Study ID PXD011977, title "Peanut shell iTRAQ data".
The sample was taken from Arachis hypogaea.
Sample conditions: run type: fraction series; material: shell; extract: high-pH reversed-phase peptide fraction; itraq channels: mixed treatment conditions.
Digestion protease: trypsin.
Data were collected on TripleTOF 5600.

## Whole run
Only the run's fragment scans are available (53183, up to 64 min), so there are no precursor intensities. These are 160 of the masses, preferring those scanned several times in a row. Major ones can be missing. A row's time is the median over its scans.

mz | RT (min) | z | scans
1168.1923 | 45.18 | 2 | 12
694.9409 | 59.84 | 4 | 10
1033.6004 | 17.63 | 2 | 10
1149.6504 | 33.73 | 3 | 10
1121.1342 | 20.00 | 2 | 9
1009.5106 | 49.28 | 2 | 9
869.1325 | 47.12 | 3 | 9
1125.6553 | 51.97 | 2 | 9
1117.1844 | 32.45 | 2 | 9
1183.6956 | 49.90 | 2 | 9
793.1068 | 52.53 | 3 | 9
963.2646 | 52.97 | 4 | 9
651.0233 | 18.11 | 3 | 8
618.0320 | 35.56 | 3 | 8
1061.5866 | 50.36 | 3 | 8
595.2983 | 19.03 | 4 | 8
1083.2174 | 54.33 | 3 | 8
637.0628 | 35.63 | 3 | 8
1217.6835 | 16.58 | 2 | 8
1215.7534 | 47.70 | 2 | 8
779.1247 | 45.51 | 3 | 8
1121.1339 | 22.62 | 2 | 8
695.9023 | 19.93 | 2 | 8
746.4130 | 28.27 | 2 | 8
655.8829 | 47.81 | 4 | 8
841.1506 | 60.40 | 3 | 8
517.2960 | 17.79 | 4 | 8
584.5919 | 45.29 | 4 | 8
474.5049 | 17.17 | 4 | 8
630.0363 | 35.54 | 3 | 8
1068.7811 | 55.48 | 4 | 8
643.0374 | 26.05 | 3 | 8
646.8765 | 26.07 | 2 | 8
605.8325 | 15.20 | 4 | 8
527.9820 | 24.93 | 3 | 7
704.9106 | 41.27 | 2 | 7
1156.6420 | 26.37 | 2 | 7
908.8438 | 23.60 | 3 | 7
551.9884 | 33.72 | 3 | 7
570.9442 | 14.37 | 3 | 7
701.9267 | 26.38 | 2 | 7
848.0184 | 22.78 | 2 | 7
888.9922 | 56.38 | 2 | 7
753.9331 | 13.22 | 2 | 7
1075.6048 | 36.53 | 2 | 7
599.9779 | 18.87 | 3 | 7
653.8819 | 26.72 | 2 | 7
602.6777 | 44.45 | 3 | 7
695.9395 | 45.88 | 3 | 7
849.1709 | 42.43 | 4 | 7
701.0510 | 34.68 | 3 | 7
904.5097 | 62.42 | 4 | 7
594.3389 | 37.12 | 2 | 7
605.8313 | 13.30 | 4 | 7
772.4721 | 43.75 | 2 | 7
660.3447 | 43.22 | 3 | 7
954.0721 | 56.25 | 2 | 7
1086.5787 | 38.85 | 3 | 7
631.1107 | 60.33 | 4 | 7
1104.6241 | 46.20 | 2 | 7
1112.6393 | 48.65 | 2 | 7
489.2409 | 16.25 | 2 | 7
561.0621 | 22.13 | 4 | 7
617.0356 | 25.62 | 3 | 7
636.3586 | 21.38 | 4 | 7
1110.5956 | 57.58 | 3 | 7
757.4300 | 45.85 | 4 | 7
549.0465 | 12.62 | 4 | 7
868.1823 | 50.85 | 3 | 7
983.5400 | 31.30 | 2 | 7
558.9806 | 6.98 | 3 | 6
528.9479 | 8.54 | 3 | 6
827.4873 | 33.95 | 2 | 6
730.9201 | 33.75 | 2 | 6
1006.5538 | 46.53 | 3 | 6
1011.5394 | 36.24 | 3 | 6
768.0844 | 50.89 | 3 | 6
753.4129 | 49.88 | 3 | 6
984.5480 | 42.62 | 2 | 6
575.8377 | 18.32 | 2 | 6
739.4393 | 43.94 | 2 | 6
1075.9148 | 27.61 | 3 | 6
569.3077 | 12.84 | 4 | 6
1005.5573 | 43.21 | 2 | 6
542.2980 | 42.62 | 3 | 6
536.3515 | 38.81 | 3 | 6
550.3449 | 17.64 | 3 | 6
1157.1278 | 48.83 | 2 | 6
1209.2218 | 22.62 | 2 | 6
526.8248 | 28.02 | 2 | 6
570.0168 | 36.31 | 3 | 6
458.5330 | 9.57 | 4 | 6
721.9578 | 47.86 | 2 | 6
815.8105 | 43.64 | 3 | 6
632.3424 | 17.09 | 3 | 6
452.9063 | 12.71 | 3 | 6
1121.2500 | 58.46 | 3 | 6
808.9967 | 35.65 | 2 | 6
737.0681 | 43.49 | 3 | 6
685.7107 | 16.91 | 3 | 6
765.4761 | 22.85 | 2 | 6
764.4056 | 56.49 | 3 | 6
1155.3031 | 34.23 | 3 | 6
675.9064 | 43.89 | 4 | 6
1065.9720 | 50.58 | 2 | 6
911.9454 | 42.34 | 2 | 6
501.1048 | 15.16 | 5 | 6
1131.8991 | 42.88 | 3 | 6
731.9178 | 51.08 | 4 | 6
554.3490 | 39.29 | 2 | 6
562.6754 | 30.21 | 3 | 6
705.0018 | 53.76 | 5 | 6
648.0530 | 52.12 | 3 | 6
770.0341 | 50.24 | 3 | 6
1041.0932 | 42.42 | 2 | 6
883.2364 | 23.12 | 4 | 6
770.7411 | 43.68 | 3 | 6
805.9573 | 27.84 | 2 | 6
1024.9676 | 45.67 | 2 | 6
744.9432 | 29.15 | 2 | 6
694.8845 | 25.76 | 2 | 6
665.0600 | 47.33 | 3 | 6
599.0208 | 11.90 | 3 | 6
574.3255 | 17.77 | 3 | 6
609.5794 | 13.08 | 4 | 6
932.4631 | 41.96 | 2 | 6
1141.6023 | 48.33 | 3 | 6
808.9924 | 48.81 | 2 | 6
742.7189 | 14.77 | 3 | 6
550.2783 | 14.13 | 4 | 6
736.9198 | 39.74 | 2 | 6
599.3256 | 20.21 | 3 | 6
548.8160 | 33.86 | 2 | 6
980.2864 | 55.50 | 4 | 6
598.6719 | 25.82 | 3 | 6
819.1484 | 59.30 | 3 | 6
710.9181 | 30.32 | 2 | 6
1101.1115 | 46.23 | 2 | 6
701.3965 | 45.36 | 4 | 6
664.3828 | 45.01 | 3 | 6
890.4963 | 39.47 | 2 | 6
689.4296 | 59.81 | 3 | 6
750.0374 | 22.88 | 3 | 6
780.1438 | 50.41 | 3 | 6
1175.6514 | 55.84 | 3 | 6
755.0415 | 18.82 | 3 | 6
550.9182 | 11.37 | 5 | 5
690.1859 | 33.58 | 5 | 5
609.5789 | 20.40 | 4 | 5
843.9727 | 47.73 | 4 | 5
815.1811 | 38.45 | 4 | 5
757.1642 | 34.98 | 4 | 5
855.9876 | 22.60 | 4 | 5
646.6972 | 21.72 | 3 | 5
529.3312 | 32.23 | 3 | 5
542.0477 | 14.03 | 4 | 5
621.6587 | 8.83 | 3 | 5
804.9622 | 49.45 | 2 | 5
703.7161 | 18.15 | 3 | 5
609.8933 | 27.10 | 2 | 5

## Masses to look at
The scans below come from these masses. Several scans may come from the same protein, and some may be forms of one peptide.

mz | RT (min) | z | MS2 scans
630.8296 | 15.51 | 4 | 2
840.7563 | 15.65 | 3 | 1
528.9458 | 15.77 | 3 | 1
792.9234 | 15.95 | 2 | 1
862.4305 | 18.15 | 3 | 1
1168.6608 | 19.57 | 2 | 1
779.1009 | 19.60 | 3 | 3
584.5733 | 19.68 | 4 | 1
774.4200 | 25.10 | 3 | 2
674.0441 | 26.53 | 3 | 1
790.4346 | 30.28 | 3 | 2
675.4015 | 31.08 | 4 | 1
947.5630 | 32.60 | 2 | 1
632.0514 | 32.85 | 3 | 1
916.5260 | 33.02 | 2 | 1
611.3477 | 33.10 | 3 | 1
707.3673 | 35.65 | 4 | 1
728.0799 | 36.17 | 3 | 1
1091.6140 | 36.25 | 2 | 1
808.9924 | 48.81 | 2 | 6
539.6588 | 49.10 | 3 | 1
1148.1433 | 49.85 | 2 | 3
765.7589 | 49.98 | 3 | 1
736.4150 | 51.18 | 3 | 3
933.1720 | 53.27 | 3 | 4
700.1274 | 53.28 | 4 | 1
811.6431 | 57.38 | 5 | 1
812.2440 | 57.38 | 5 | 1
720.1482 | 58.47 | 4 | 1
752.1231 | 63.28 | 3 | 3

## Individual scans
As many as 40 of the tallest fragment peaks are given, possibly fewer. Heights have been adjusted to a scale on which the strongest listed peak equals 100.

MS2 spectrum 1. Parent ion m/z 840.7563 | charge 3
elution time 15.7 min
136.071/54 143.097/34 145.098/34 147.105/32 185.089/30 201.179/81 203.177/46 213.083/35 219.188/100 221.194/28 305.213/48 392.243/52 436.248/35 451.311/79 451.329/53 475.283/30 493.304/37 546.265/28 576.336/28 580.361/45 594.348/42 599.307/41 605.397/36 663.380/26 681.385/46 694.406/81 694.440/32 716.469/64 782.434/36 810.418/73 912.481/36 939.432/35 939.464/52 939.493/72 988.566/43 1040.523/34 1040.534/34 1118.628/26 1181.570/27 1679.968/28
Annotated peaks: y1 +K(itraq8) = 451.311, y2 +E = 580.361, y3 +N = 694.406, b1 +(itraq8)-S = 392.243, b3 +TT = 594.348, b4 +S = 681.385, b5 +E = 810.418, b6 +E = 939.464, b7 +T = 1040.523, b2-H2O = 475.283, b3-H2O = 576.336, whole tag = 305.213
Call: (itraq8)-STTSEETSSGSSSFFNEK(itraq8) (almost certain, 99%)

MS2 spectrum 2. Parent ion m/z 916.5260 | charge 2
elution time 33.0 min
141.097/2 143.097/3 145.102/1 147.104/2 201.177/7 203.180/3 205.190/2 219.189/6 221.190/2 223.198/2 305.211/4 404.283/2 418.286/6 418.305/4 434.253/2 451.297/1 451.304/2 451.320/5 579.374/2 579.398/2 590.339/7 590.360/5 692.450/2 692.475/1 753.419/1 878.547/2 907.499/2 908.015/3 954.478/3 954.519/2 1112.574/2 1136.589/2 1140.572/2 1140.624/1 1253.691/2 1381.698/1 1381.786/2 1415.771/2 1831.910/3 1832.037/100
Annotated peaks: y1 +K(itraq8) = 451.320, y2 +Q = 579.374, y3 +L = 692.450, y4 +W = 878.547, b1 +(itraq8)-L = 418.305, b3 +GD = 590.339, b4 +Y = 753.419, b6 +SN = 954.478, b7 +W = 1140.572, b9 +LQ = 1381.698, a7 = 1112.574, precursor-H2O^2 = 907.499, precursor-NH3^2 = 908.015, whole tag = 305.211
Call: (itraq8)-LGDYSNWLQK(itraq8) (almost certain, 99%)

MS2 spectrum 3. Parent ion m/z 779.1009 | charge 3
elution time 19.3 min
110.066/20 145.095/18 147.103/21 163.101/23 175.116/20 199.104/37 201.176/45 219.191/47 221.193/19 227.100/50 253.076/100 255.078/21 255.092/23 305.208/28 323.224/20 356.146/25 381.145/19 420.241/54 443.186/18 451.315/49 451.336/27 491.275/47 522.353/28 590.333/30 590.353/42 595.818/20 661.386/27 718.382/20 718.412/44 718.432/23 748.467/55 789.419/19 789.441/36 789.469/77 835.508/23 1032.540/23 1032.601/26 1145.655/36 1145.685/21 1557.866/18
Annotated peaks: y1 +K(itraq8) = 451.315, y2 +A = 522.353, y8^2 = 595.818, b1 +(itraq8)-D = 420.241, b2 +A = 491.275, b3 +V = 590.353, b4 +A = 661.386, b5 +G = 718.412, b6 +A = 789.441, b10 = 1145.655, PEE internal = 356.146
Call: (itraq8)-DAVAGAVSGLPEESPEAK(itraq8) (almost certain, 99%)

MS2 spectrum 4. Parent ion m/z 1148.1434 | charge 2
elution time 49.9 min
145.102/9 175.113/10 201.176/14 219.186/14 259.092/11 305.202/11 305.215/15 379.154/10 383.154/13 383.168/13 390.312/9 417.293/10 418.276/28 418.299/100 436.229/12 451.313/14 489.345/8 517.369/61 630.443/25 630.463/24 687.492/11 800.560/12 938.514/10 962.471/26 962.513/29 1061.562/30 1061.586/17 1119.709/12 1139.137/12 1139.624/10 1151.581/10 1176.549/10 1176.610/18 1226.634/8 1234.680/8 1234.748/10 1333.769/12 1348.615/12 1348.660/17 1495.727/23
Annotated peaks: y3 +NFR = 436.229, y8 = 962.471, y10 +DV = 1176.549, y12 +GD = 1348.615, b1 +(itraq8)-I = 418.299, b2 +V = 517.369, b3 +I = 630.443, b5 +GL = 800.560, b9 = 1234.680, b10 +V = 1333.769, precursor-NH3^2 = 1139.624, whole tag = 305.215
Call: (itraq8)-IVIGLFGDDVPQTAENFR (almost certain, 99%)

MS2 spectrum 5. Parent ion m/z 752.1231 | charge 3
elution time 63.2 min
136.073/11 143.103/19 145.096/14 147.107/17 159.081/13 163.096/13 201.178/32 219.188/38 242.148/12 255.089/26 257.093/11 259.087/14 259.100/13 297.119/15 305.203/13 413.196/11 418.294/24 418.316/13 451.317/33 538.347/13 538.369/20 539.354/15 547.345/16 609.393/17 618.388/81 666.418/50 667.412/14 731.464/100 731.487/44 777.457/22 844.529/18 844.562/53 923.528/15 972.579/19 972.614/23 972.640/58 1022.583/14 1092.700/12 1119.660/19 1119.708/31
Annotated peaks: y1 +K(itraq8) = 451.317, y2 +S = 538.347, y3 +A = 609.393, y3^2 = 305.203, y4 +G = 666.418, y6 +EQ = 923.528, y7 +V = 1022.583, b1 +(itraq8)-I = 418.294, b2 +E = 547.345, b3 +A = 618.388, b4 +L = 731.464, b5 +I = 844.529, b6 +Q = 972.614, b7 +F = 1119.660, y5-NH3 = 777.457
Call: (itraq8)-IEALIQFIVEQGASK(itraq8) (almost certain, 99%)

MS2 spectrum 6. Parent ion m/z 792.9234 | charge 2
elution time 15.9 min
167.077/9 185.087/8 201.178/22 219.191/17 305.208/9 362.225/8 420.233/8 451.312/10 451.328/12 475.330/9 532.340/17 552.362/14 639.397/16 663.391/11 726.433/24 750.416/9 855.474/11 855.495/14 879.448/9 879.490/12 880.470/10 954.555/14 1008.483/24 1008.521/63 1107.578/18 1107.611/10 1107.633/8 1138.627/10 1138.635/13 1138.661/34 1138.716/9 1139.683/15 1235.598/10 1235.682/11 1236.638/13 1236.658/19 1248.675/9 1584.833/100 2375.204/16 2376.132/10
Annotated peaks: b1 +(itraq8)-D = 420.233
Call: (itraq8)-DVDTLGVNYER (about even, 60%)
Likely also present: (itraq8)-GLGMSEEVQPSVESSTK(itraq8) [z=3] - b3 = 532.340, y2 = 552.362, y3 = 639.397, y4 = 726.433, b5 = 750.416, y5 = 855.474, y8 = 1138.627

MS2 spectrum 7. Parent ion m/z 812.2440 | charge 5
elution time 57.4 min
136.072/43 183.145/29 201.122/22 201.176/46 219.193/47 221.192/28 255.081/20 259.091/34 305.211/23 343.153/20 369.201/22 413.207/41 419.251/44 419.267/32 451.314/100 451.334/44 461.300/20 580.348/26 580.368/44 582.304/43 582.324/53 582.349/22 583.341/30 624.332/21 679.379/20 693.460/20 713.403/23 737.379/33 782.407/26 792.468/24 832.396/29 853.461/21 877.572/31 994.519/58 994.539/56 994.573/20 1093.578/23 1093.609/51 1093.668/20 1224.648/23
Annotated peaks: y1 +K(itraq8) = 451.314, y2 +E = 580.368, y3 +L = 693.460, y5 +AL = 877.572, b1 +(itraq8)-N = 419.251, b2 +Y = 582.324, b3 +P = 679.379, b4 +L = 792.468, b6 +SD = 994.519, b7 +V = 1093.578, b8 +M = 1224.648, y14-H2O^2 = 853.461, PLSD internal = 413.207
Call: (itraq8)-NYPLSDVMPLDSPNIVEAATGSSSADIQALLEK(itraq8) picked at isotope +3 (more likely than not, 70%) / (itraq8)-NYPLSDVMPLDSPN(deam)IVEAATGSSSADIQALLEK(itraq8) picked at isotope +2 (less likely, 15%)
The 1 Da shift has two readings: isotope or deamidation.

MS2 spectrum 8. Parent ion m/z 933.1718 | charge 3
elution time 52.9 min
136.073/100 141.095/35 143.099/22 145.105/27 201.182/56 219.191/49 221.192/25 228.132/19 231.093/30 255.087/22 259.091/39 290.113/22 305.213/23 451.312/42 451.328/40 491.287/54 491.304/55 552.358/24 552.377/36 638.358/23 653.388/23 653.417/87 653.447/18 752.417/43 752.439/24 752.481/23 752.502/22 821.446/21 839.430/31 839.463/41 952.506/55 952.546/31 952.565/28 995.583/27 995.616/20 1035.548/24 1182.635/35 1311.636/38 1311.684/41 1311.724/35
Annotated peaks: y1 +K(itraq8) = 451.312, y2 +T = 552.358, y3 +T = 653.417, y4 +V = 752.481, y6 +NE = 995.583, b1 +(itraq8)-W = 491.287, b2 +F = 638.358, b3 +N = 752.417, b4 +S = 839.430, b5 +I = 952.506, b8 +TEE = 1311.636, b6-H2O = 1035.548, IN internal = 228.132, EE internal = 259.091, immonium Y = 136.073, whole tag = 305.213
Call: (itraq8)-WFNSITEEYGSAINEVTTK(itraq8) (almost certain, 99%)

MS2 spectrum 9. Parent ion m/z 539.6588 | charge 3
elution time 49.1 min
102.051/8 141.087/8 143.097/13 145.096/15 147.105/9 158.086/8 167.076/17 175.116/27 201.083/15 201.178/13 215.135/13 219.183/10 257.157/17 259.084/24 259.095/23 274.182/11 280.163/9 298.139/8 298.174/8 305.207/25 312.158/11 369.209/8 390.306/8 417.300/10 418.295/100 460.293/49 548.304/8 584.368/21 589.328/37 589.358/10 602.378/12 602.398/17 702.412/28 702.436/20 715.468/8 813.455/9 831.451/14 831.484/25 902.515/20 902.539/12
Annotated peaks: y1 +R = 175.116, y4 +SVV = 460.293, y5 +E = 589.328, y6 +L = 702.412, y7 +E = 831.451, b1 +(itraq8)-I = 418.295, b3 +PS = 602.378, b4 +L = 715.468, y2-NH3 = 257.157, y7-H2O = 813.455, b3-H2O = 584.368, a1 = 390.306, PSL-H2O internal = 280.163, PSL internal = 298.174, PSLA internal = 369.209
Call: (itraq8)-IPSLAELESVVR (almost certain, 99%)

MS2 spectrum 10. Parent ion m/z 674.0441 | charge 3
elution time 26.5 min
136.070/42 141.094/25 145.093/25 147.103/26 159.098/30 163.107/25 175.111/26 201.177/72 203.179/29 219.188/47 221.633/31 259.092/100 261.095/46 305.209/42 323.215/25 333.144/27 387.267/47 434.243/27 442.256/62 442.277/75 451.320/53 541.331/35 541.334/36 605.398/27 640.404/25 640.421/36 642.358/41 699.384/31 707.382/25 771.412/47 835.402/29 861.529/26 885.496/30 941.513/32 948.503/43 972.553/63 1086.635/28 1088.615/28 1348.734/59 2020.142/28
Annotated peaks: y3 +IVR = 387.267, y7 = 835.402, b1 +(itraq8)-H = 442.277, b2 +V = 541.334, b3 +V = 640.404, b6 +FGQ = 972.553, y6-CH4SO = 642.358, whole tag = 305.209
Call: (itraq8)-HVVFGQVLEGM(ox)DIVR picked at isotope +1 (less likely, 25%)

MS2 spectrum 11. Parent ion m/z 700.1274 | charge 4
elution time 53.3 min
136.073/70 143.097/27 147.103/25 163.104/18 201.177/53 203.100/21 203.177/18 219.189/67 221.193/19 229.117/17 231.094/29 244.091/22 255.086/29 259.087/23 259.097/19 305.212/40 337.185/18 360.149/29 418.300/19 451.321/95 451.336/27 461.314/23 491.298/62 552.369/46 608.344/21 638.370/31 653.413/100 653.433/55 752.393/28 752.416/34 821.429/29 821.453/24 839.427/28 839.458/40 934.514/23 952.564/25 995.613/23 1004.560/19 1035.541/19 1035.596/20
Same neutral mass as scan 8, in a different charge state and at about the same time. The peaks in common include scan 8's b1, b2, b4, y1, y2 and y3.
Annotated peaks: y1 +K(itraq8) = 451.321, y2 +T = 552.369, y3 +T = 653.413, b1 +(itraq8)-W = 491.298, b2 +F = 638.370, b3 +N = 752.393, b4 +S = 839.427, b4-H2O = 821.429, b5-H2O = 934.514, b6-H2O = 1035.541, immonium Y = 136.073, whole tag = 305.212
Call: (itraq8)-WFNSITEEYGSAINEVTTK(itraq8) (highly likely, 90%)

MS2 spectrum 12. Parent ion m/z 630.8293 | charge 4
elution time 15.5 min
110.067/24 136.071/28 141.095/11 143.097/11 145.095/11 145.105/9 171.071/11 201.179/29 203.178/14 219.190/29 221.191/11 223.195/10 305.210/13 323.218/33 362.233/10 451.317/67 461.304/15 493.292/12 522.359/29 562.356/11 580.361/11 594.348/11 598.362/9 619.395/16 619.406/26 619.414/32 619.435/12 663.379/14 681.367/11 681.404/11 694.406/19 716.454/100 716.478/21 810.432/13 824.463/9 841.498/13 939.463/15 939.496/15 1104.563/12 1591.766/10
Same neutral mass as scan 1, at another charge and at about the same time. Recurring here: that scan's b3, b6, y1, y2 and y3.
Annotated peaks: y1 +K(itraq8) = 451.317, y2 +E = 580.361, y3 +N = 694.406, b2 +(itraq8)-ST = 493.292, b3 +T = 594.348, b4 +S = 681.367, b6 +EE = 939.463, y2-H2O = 562.356, whole tag = 305.210
Call: (itraq8)-STTSEETSSGSSSFFNEK(itraq8) (highly likely, 90%)

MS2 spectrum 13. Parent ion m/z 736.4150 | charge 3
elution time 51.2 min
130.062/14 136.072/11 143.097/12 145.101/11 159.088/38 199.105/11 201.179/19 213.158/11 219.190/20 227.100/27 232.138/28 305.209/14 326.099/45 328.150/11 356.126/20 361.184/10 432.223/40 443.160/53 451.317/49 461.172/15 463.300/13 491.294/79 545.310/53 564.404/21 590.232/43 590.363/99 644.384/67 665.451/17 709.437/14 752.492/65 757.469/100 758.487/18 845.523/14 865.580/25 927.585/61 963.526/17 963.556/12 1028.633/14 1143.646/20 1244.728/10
Annotated peaks: none
Call: unassigned

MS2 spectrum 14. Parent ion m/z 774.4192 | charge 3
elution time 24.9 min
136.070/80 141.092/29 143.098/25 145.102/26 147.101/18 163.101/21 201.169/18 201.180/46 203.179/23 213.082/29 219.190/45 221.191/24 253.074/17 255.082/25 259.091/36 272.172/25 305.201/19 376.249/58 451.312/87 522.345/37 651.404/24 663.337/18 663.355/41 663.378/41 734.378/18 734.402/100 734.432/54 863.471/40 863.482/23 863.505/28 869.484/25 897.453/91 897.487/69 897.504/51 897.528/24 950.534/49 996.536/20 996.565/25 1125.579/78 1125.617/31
Annotated peaks: y1 +K(itraq8) = 451.312, y3 +EA = 651.404, y5 +PD = 863.482, b1 +(itraq8)-A = 376.249, b4 +TGE = 663.355, b5 +A = 734.402, b6 +Y = 897.453, b7 +V = 996.536, b8 +E = 1125.579
Call: (itraq8)-ATGEAYVEFVSPDEAK(itraq8) (almost certain, 99%)

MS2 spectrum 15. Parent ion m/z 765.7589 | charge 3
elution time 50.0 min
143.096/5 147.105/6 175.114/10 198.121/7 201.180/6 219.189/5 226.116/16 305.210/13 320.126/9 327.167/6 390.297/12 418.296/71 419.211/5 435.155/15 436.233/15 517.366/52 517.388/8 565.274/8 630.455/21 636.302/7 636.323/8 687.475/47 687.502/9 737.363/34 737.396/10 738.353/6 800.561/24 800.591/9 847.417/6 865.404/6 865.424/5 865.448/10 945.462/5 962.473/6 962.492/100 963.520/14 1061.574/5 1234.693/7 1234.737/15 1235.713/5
Same neutral mass as scan 4, in a different charge state and at about the same time. Shared peaks include that scan's b1, b2, b3, b5, b9, y3 and y8.
Annotated peaks: y3 +NFR = 436.233, y4 +E = 565.274, y5 +A = 636.302, y6 +T = 737.363, y7 +Q = 865.424, y8 +P = 962.473, b1 +(itraq8)-I = 418.296, b2 +V = 517.366, b3 +I = 630.455, b4 +G = 687.475, b5 +L = 800.561, b9 = 1234.693, y3-NH3 = 419.211, y7-H2O = 847.417, a1 = 390.297, FGD internal = 320.126, PQT internal = 327.167, FGDD internal = 435.155
Call: (itraq8)-IVIGLFGDDVPQTAENFR (almost certain, 99%)

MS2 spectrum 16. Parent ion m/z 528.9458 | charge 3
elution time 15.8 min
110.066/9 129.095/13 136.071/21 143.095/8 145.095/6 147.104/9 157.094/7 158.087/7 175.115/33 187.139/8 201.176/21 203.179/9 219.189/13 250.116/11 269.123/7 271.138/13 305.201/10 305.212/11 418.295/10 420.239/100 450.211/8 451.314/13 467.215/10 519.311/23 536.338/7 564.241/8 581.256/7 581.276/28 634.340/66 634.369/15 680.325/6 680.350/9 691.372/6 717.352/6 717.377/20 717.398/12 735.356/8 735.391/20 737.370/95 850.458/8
Annotated peaks: y4 = 581.276, y5 +V = 680.325, y6 +G = 737.370, y7 +L = 850.458, b1 +(itraq8)-D = 420.239, b2 +V = 519.311, b3 +D = 634.340, b4 +T = 735.391, y3-NH3 = 450.211, y4-NH3 = 564.241, b4-H2O = 717.377
Call: (itraq8)-DVDTLGVNYER (almost certain, 99%)

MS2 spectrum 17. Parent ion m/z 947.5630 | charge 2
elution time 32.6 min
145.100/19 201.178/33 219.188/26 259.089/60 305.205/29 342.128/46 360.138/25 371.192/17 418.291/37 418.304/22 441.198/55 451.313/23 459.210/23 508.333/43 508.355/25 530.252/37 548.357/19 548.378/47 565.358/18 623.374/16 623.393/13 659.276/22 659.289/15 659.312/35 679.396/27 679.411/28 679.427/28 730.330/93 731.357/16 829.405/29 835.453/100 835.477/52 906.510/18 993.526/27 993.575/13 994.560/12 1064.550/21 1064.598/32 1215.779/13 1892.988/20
Annotated peaks: y1 +K(itraq8) = 451.313, y2 +P = 548.357, b1 +(itraq8)-L = 418.291, b2 +F = 565.358, b3 +N = 679.411
Call: (itraq8)-LFNPISLEQPK(itraq8) (highly likely, 90%)

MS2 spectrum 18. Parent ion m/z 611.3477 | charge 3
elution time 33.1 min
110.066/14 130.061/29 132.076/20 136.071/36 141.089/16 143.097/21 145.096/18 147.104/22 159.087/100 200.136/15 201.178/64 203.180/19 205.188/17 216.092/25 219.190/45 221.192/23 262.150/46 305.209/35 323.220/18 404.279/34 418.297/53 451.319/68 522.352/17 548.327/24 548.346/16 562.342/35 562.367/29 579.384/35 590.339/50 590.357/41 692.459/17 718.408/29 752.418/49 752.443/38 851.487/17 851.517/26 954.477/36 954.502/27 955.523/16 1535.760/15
Same neutral mass as scan 2, at another charge and at about the same time. Shared peaks include that scan's b1, b3, b6, y1, y2 and y3.
Annotated peaks: y1 +K(itraq8) = 451.319, y2 +Q = 579.384, y3 +L = 692.459, b1 +(itraq8)-L = 418.297, b3 +GD = 590.339, b6 +YSN = 954.477, a3 = 562.342
Call: (itraq8)-LGDYSNWLQK(itraq8) (almost certain, 99%)

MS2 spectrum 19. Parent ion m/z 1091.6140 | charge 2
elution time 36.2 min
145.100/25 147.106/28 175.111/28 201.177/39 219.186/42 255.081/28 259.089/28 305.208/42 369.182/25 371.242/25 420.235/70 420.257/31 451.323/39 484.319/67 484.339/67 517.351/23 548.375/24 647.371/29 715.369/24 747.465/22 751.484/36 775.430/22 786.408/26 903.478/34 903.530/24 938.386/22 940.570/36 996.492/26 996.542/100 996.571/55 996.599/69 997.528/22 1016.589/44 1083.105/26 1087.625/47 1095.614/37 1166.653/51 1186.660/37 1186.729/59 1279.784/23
Annotated peaks: y3 +PVR = 371.242, y4 +L = 484.319, y8 = 996.542, y9 +V = 1095.614, y10 +A = 1166.653, b1 +(itraq8)-D = 420.235, b3 +VQ = 647.371, b4 +Q = 775.430, b5 +Q = 903.478, b6 +L = 1016.589, b7 +A = 1087.625, b8 +V = 1186.660, precursor-NH3^2 = 1083.105
Call: (itraq8)-DVQQQLAVPNWDLPVR (almost certain, 99%)

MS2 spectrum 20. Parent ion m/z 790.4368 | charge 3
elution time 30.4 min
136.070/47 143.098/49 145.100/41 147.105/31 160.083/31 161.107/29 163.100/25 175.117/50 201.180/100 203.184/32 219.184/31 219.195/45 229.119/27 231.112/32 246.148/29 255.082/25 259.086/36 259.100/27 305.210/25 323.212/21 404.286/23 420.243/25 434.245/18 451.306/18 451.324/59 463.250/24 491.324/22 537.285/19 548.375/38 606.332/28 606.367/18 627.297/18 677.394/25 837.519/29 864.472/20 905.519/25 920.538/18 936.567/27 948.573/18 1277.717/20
Annotated peaks: none
Call: no peptide assigned

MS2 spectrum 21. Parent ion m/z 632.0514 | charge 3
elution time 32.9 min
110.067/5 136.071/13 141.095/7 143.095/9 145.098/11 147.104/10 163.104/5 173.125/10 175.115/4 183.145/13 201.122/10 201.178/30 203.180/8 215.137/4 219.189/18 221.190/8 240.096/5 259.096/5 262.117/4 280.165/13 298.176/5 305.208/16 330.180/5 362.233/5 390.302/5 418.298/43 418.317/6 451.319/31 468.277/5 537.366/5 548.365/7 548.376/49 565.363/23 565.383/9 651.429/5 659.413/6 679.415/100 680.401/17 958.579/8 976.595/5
Same neutral mass as scan 17, at another charge and at about the same time. Shared peaks include scan 17's b1, b2, b3 and y1.
Annotated peaks: y1 +K(itraq8) = 451.319, y2 +P = 548.376, b1 +(itraq8)-L = 418.298, b2 +F = 565.363, b3 +N = 679.415, b6 +PIS = 976.595, y3-NH3 = 659.413, b6-H2O = 958.579, a1 = 390.302, a2 = 537.366, a3 = 651.429, PIS-H2O internal = 280.165, PIS internal = 298.176
Call: (itraq8)-LFNPISLEQPK(itraq8) (almost certain, 99%)

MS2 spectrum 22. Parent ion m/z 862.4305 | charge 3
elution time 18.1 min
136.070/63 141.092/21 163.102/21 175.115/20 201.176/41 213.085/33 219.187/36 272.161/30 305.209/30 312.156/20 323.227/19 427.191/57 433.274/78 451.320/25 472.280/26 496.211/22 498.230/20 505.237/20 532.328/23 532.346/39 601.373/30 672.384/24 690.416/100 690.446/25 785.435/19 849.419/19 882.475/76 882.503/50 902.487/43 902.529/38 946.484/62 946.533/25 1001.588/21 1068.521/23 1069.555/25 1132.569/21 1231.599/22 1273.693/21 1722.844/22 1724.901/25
Annotated peaks: y4 = 472.280, y7 +TEM(ox) = 849.419, y8 +P = 946.484, b1 +(itraq8)-Q = 433.274, b2 +V = 532.346, b4 +SA = 690.416, b6 +PD = 902.487, y8-CH4SO = 882.475, y11-CH4SO = 1231.599, b3-H2O = 601.373, PDV internal = 312.156
Call: (itraq8)-QVSAPDVDSSYGEPTEM(ox)LSPR (highly likely, 90%)

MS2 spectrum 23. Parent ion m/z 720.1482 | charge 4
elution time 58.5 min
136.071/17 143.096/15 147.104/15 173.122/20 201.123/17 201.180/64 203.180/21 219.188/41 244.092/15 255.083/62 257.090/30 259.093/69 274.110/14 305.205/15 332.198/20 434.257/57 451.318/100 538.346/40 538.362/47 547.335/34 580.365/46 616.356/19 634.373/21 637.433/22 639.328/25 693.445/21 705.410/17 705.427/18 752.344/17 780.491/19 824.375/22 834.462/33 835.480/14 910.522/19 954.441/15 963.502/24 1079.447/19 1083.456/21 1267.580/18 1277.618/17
Annotated peaks: y1 +K(itraq8) = 451.318, y2 +S = 538.346, y6 = 910.522, b1 +(itraq8)-E = 434.257, b2 +L = 547.335, b3 +S = 634.373, b4 +A = 705.410, b5 +E = 834.462, b6 +E = 963.502, b9 +ANE = 1277.618, y5-H2O = 835.480, b3-H2O = 616.356, LFA internal = 332.198
Call: (itraq8)-ELSAEEANELFALVFGSEVSK(itraq8) (almost certain, 99%)

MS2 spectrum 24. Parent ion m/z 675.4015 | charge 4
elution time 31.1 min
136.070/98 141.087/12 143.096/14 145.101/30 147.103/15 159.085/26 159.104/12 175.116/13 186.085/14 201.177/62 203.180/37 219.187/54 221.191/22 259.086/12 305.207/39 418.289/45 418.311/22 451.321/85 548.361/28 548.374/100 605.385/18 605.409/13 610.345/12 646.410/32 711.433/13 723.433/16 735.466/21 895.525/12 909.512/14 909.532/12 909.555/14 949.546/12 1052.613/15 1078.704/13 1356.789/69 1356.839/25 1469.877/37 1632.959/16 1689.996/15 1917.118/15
Annotated peaks: y1 +K(itraq8) = 451.321, y2 +P = 548.374, y3 +Y = 711.433, b1 +(itraq8)-L = 418.289, b3 +ID = 646.410, b4 +K(itraq8) = 1078.704, b6 +YD = 1356.789, b7 +L = 1469.877, b8 +Y = 1632.959, b9 +G = 1689.996, b10^2 +Q = 909.512, b11 +V = 1917.118
Call: (itraq8)-LIDK(itraq8)YDLYGQVAYPK(itraq8) (highly likely, 95%)

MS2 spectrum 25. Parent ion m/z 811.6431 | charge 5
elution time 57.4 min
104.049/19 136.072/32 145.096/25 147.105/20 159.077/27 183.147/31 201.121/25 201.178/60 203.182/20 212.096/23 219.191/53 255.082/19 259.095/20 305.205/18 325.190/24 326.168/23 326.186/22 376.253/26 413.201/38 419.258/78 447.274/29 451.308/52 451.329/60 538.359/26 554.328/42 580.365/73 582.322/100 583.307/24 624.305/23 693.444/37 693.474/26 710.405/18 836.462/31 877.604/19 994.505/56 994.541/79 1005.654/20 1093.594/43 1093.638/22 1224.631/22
Annotated peaks: y2 +EK(itraq8) = 580.365, y3 +L = 693.444, b1 +(itraq8)-N = 419.258, b2 +Y = 582.322, b7 = 1093.594, b8 +M = 1224.631, a2 = 554.328, PNI internal = 325.190, PLDSPN internal = 624.305
Call: (itraq8)-NYPLSDVMPLDSPNIVEAATGSSSADIQALLEK(itraq8) (about even, 60%)

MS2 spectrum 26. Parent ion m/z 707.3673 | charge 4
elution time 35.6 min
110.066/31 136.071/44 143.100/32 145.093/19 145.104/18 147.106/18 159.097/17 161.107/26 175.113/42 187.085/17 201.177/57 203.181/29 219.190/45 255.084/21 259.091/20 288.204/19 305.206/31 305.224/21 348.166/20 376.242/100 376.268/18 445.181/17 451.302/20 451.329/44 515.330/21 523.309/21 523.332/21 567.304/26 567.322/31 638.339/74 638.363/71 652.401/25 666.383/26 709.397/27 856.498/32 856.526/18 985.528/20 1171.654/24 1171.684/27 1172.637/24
Annotated peaks: y2 +LR = 288.204, y4 +QV = 515.330, y5 +H = 652.401, y8 +EGF = 985.528, b2 +(itraq8)-AF = 523.309, b3 +D = 638.339
Call: (itraq8)-AFDAQDQSGGGGFISVEGFHQVLR (highly likely, 90%)

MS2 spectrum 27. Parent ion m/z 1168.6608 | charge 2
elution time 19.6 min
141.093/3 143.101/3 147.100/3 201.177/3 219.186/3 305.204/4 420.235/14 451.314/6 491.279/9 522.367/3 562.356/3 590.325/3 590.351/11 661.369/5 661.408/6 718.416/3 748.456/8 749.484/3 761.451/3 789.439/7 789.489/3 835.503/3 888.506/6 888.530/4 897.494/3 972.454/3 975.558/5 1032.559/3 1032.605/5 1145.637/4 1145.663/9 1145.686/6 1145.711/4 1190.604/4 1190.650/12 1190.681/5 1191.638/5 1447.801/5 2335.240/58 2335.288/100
Annotated peaks: y1 +K(itraq8) = 451.314, y4 +PEA = 748.456, y8 = 1190.604, b1 +(itraq8)-D = 420.235, b2 +A = 491.279, b3 +V = 590.351, b5 +AG = 718.416, b6 +A = 789.439, b7 +V = 888.506, b8 +S = 975.558, b9 +G = 1032.559, b10 +L = 1145.637, a3 = 562.356, precursor = 2335.240
Call: (itraq8)-DAVAGAVSGLPEESPEAK(itraq8) picked at isotope +1 (almost certain, 99%)

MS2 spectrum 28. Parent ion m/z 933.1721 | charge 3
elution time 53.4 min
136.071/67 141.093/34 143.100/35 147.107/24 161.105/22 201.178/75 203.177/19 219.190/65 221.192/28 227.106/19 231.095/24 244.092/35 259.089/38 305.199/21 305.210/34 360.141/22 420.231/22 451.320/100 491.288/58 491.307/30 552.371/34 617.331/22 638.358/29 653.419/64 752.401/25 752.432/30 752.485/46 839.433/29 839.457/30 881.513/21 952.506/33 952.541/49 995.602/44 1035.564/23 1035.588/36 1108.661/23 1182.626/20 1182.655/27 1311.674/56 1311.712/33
The same precursor as scan 8. Shared peaks include that scan's b2, b3, b4, b5, y1, y2, y3 and y4.
Annotated peaks: y1 +K(itraq8) = 451.320, y2 +T = 552.371, y3 +T = 653.419, y4 +V = 752.485, y5 +E = 881.513, y7 +IN = 1108.661, b1 +(itraq8)-W = 491.288, b2 +F = 638.358, b3 +N = 752.401, b4 +S = 839.433, b5 +I = 952.506, b7 +TE = 1182.626, b8 +E = 1311.674, b6-H2O = 1035.564, TEE internal = 360.141
Call: (itraq8)-WFNSITEEYGSAINEVTTK(itraq8) (almost certain, 99%)

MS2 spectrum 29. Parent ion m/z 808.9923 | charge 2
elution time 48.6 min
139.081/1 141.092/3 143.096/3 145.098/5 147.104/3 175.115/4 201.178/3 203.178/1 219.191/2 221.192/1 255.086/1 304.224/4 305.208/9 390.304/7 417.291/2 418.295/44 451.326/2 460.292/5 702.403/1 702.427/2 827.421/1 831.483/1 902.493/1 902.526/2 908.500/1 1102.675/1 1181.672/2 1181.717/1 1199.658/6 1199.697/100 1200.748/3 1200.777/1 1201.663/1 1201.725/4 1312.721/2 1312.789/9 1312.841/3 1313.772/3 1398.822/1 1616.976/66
Same neutral mass as scan 9, at another charge. Recurring here: scan 9's b1, y4 and y6.
Annotated peaks: y4 = 460.292, y6 +LE = 702.403, y8 +AE = 902.493, y11 +PSL = 1199.658, b1 +(itraq8)-I = 418.295, a1 = 390.304
Call: (itraq8)-IPSLAELESVVR (highly likely, 90%)

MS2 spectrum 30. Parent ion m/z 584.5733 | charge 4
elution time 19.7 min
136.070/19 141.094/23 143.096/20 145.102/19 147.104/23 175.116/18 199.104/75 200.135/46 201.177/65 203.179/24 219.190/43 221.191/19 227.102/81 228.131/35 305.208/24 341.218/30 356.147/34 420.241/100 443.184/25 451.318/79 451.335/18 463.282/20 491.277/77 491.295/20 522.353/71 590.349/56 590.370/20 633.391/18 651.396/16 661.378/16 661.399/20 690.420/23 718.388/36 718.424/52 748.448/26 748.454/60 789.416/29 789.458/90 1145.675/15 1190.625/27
The same neutral mass as scan 3, at another charge and at about the same time. Shared peaks include that scan's b1, b2, b3, b4, y1 and y2.
Annotated peaks: y1 +K(itraq8) = 451.318, y2 +A = 522.353, y3 +E = 651.396, y4 +P = 748.448, y8 = 1190.625, b1 +(itraq8)-D = 420.241, b2 +A = 491.277, b3 +V = 590.349, b4 +A = 661.378, y3-H2O = 633.391, a2 = 463.282, PEE internal = 356.147
Call: (itraq8)-DAVAGAVSGLPEESPEAK(itraq8) (almost certain, 99%)

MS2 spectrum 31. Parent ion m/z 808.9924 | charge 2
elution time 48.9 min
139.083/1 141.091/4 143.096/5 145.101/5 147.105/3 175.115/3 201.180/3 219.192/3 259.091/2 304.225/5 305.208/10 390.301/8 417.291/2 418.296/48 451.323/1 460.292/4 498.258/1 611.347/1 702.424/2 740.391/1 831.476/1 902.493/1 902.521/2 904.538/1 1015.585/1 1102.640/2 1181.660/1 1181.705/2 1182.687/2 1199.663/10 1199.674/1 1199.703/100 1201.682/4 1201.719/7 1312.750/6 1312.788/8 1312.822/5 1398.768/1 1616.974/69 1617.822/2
The same precursor as scan 29 and at about the same time. The peaks in common include that scan's b1, y4, y8 and y11.
Annotated peaks: y4 = 460.292, y6 +LE = 702.424, y8 +AE = 902.493, y9 +L = 1015.585, y11 +PS = 1199.663, b1 +(itraq8)-I = 418.296, y11-H2O = 1181.660, a1 = 390.301, PSLAE internal = 498.258, PSLAEL internal = 611.347
Call: (itraq8)-IPSLAELESVVR (highly likely, 90%)

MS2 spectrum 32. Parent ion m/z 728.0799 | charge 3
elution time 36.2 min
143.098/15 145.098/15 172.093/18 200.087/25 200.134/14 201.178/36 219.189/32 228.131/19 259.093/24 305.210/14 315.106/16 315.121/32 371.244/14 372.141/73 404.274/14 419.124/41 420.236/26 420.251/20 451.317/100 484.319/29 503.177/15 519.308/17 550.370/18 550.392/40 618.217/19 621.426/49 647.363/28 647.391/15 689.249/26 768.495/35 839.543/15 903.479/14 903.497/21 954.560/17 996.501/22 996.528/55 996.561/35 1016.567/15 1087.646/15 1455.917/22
The same neutral mass as scan 19, at another charge and at about the same time. Shared peaks include that scan's b1, b3, b5, b6, y3, y4 and y8.
Annotated peaks: y3 +PVR = 371.244, y4 +L = 484.319, y8 = 996.528, b1 +(itraq8)-D = 420.236, b2 +V = 519.308, b3 +Q = 647.363, b5 +QQ = 903.479, b6 +L = 1016.567, whole tag = 305.210
Call: (itraq8)-DVQQQLAVPNWDLPVR (almost certain, 99%)

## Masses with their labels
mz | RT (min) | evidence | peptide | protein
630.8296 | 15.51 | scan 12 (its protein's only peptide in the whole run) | (itraq8)-STTSEETSSGSSSFFNEK(itraq8) | Cyanobacterial aminoacyl-tRNA synthetase CAAD domain-containing protein (A0A444WW96) (rests on one peptide)
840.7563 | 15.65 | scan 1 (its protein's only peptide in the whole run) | (itraq8)-STTSEETSSGSSSFFNEK(itraq8) | Cyanobacterial aminoacyl-tRNA synthetase CAAD domain-containing protein (A0A444WW96) (rests on one peptide)
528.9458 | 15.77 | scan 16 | (itraq8)-DVDTLGVNYER | glutamate--tRNA ligase (A0A445BLF5)
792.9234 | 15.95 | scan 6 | (itraq8)-DVDTLGVNYER (uncertain) | glutamate--tRNA ligase (A0A445BLF5), if the peptide is right
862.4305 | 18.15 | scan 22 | (itraq8)-QVSAPDVDSSYGEPTEM(ox)LSPR | Sucrose-phosphate synthase (A0A445EMT6)
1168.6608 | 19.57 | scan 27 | (itraq8)-DAVAGAVSGLPEESPEAK(itraq8) picked at isotope +1 | ubiquitinyl hydrolase 1 (A0A444YX62)
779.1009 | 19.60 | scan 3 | (itraq8)-DAVAGAVSGLPEESPEAK(itraq8) | ubiquitinyl hydrolase 1 (A0A444YX62)
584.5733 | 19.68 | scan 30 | (itraq8)-DAVAGAVSGLPEESPEAK(itraq8) | ubiquitinyl hydrolase 1 (A0A444YX62)
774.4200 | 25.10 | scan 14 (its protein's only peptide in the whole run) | (itraq8)-ATGEAYVEFVSPDEAK(itraq8) | non-specific serine/threonine protein kinase (A0A444WWB9) (rests on one peptide)
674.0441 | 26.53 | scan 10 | (itraq8)-HVVFGQVLEGM(ox)DIVR picked at isotope +1 (only a guess) | peptidylprolyl isomerase (A0A445BDL3), if the peptide is right
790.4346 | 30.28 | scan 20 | not assigned | -
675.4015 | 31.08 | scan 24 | (itraq8)-LIDK(itraq8)YDLYGQVAYPK(itraq8) | Sucrose-phosphate synthase (A0A445EMT6)
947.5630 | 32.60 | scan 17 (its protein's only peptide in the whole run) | (itraq8)-LFNPISLEQPK(itraq8) | Amine oxidase (A0A445BZ60) (rests on one peptide)
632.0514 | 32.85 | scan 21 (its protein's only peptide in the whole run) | (itraq8)-LFNPISLEQPK(itraq8) | Amine oxidase (A0A445BZ60) (rests on one peptide)
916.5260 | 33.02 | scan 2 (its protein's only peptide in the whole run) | (itraq8)-LGDYSNWLQK(itraq8) | Senescence-associated protein (A0A445EN95) (rests on one peptide)
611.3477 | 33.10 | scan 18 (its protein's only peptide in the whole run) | (itraq8)-LGDYSNWLQK(itraq8) | Senescence-associated protein (A0A445EN95) (rests on one peptide)
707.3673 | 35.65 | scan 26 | (itraq8)-AFDAQDQSGGGGFISVEGFHQVLR | ubiquitinyl hydrolase 1 (A0A444YX62)
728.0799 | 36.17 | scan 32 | (itraq8)-DVQQQLAVPNWDLPVR | Acetolactate synthase (A0A445C208)
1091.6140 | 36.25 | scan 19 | (itraq8)-DVQQQLAVPNWDLPVR | Acetolactate synthase (A0A445C208)
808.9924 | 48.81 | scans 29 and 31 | (itraq8)-IPSLAELESVVR | Acetolactate synthase (A0A445C208)
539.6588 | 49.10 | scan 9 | (itraq8)-IPSLAELESVVR | Acetolactate synthase (A0A445C208)
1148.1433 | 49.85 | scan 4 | (itraq8)-IVIGLFGDDVPQTAENFR | peptidylprolyl isomerase (A0A445BDL3)
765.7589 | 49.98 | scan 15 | (itraq8)-IVIGLFGDDVPQTAENFR | peptidylprolyl isomerase (A0A445BDL3)
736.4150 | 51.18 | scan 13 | not assigned | -
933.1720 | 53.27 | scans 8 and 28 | (itraq8)-WFNSITEEYGSAINEVTTK(itraq8) | glutamate--tRNA ligase (A0A445BLF5)
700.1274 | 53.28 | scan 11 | (itraq8)-WFNSITEEYGSAINEVTTK(itraq8) | glutamate--tRNA ligase (A0A445BLF5)
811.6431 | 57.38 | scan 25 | (itraq8)-NYPLSDVMPLDSPNIVEAATGSSSADIQALLEK(itraq8) (uncertain) | Sucrose-phosphate synthase (A0A445EMT6), if the peptide is right
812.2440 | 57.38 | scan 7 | (itraq8)-NYPLSDVMPLDSPNIVEAATGSSSADIQALLEK(itraq8) picked at isotope +3 (uncertain) | Sucrose-phosphate synthase (A0A445EMT6)
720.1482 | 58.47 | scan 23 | (itraq8)-ELSAEEANELFALVFGSEVSK(itraq8) | ubiquitinyl hydrolase 1 (A0A444YX62)
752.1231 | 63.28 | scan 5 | (itraq8)-IEALIQFIVEQGASK(itraq8) | glutamate--tRNA ligase (A0A445BLF5)

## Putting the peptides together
- Scans 3, 23, 26, 27 and 30: 3 peptides of ubiquitinyl hydrolase 1 (Ahy_A05g021852, A0A444YX62). These scans cover residues 32-49, 121-141 and 454-477 of its 631 residues.
- Scans 5, 8, 11, 16 and 28: 3 peptides of glutamate--tRNA ligase (Ahy_A09g045063, A0A445BLF5). These scans cover residues 738-756, 862-872 and 1075-1089 of its 1311 residues. Scan 6 may belong here too.
- Scans 7, 22 and 24: 3 peptides of Sucrose-phosphate synthase (Ahy_A01g001265, A0A445EMT6). These scans cover residues 219-239, 536-550 and 1019-1051 of its 1057 residues. Scan 25 may belong here too.
- Scans 9, 19, 29, 31 and 32: 2 peptides of Acetolactate synthase (Ahy_A08g041222, A0A445C208). These scans cover residues 252-267 and 278-289 of its 666 residues.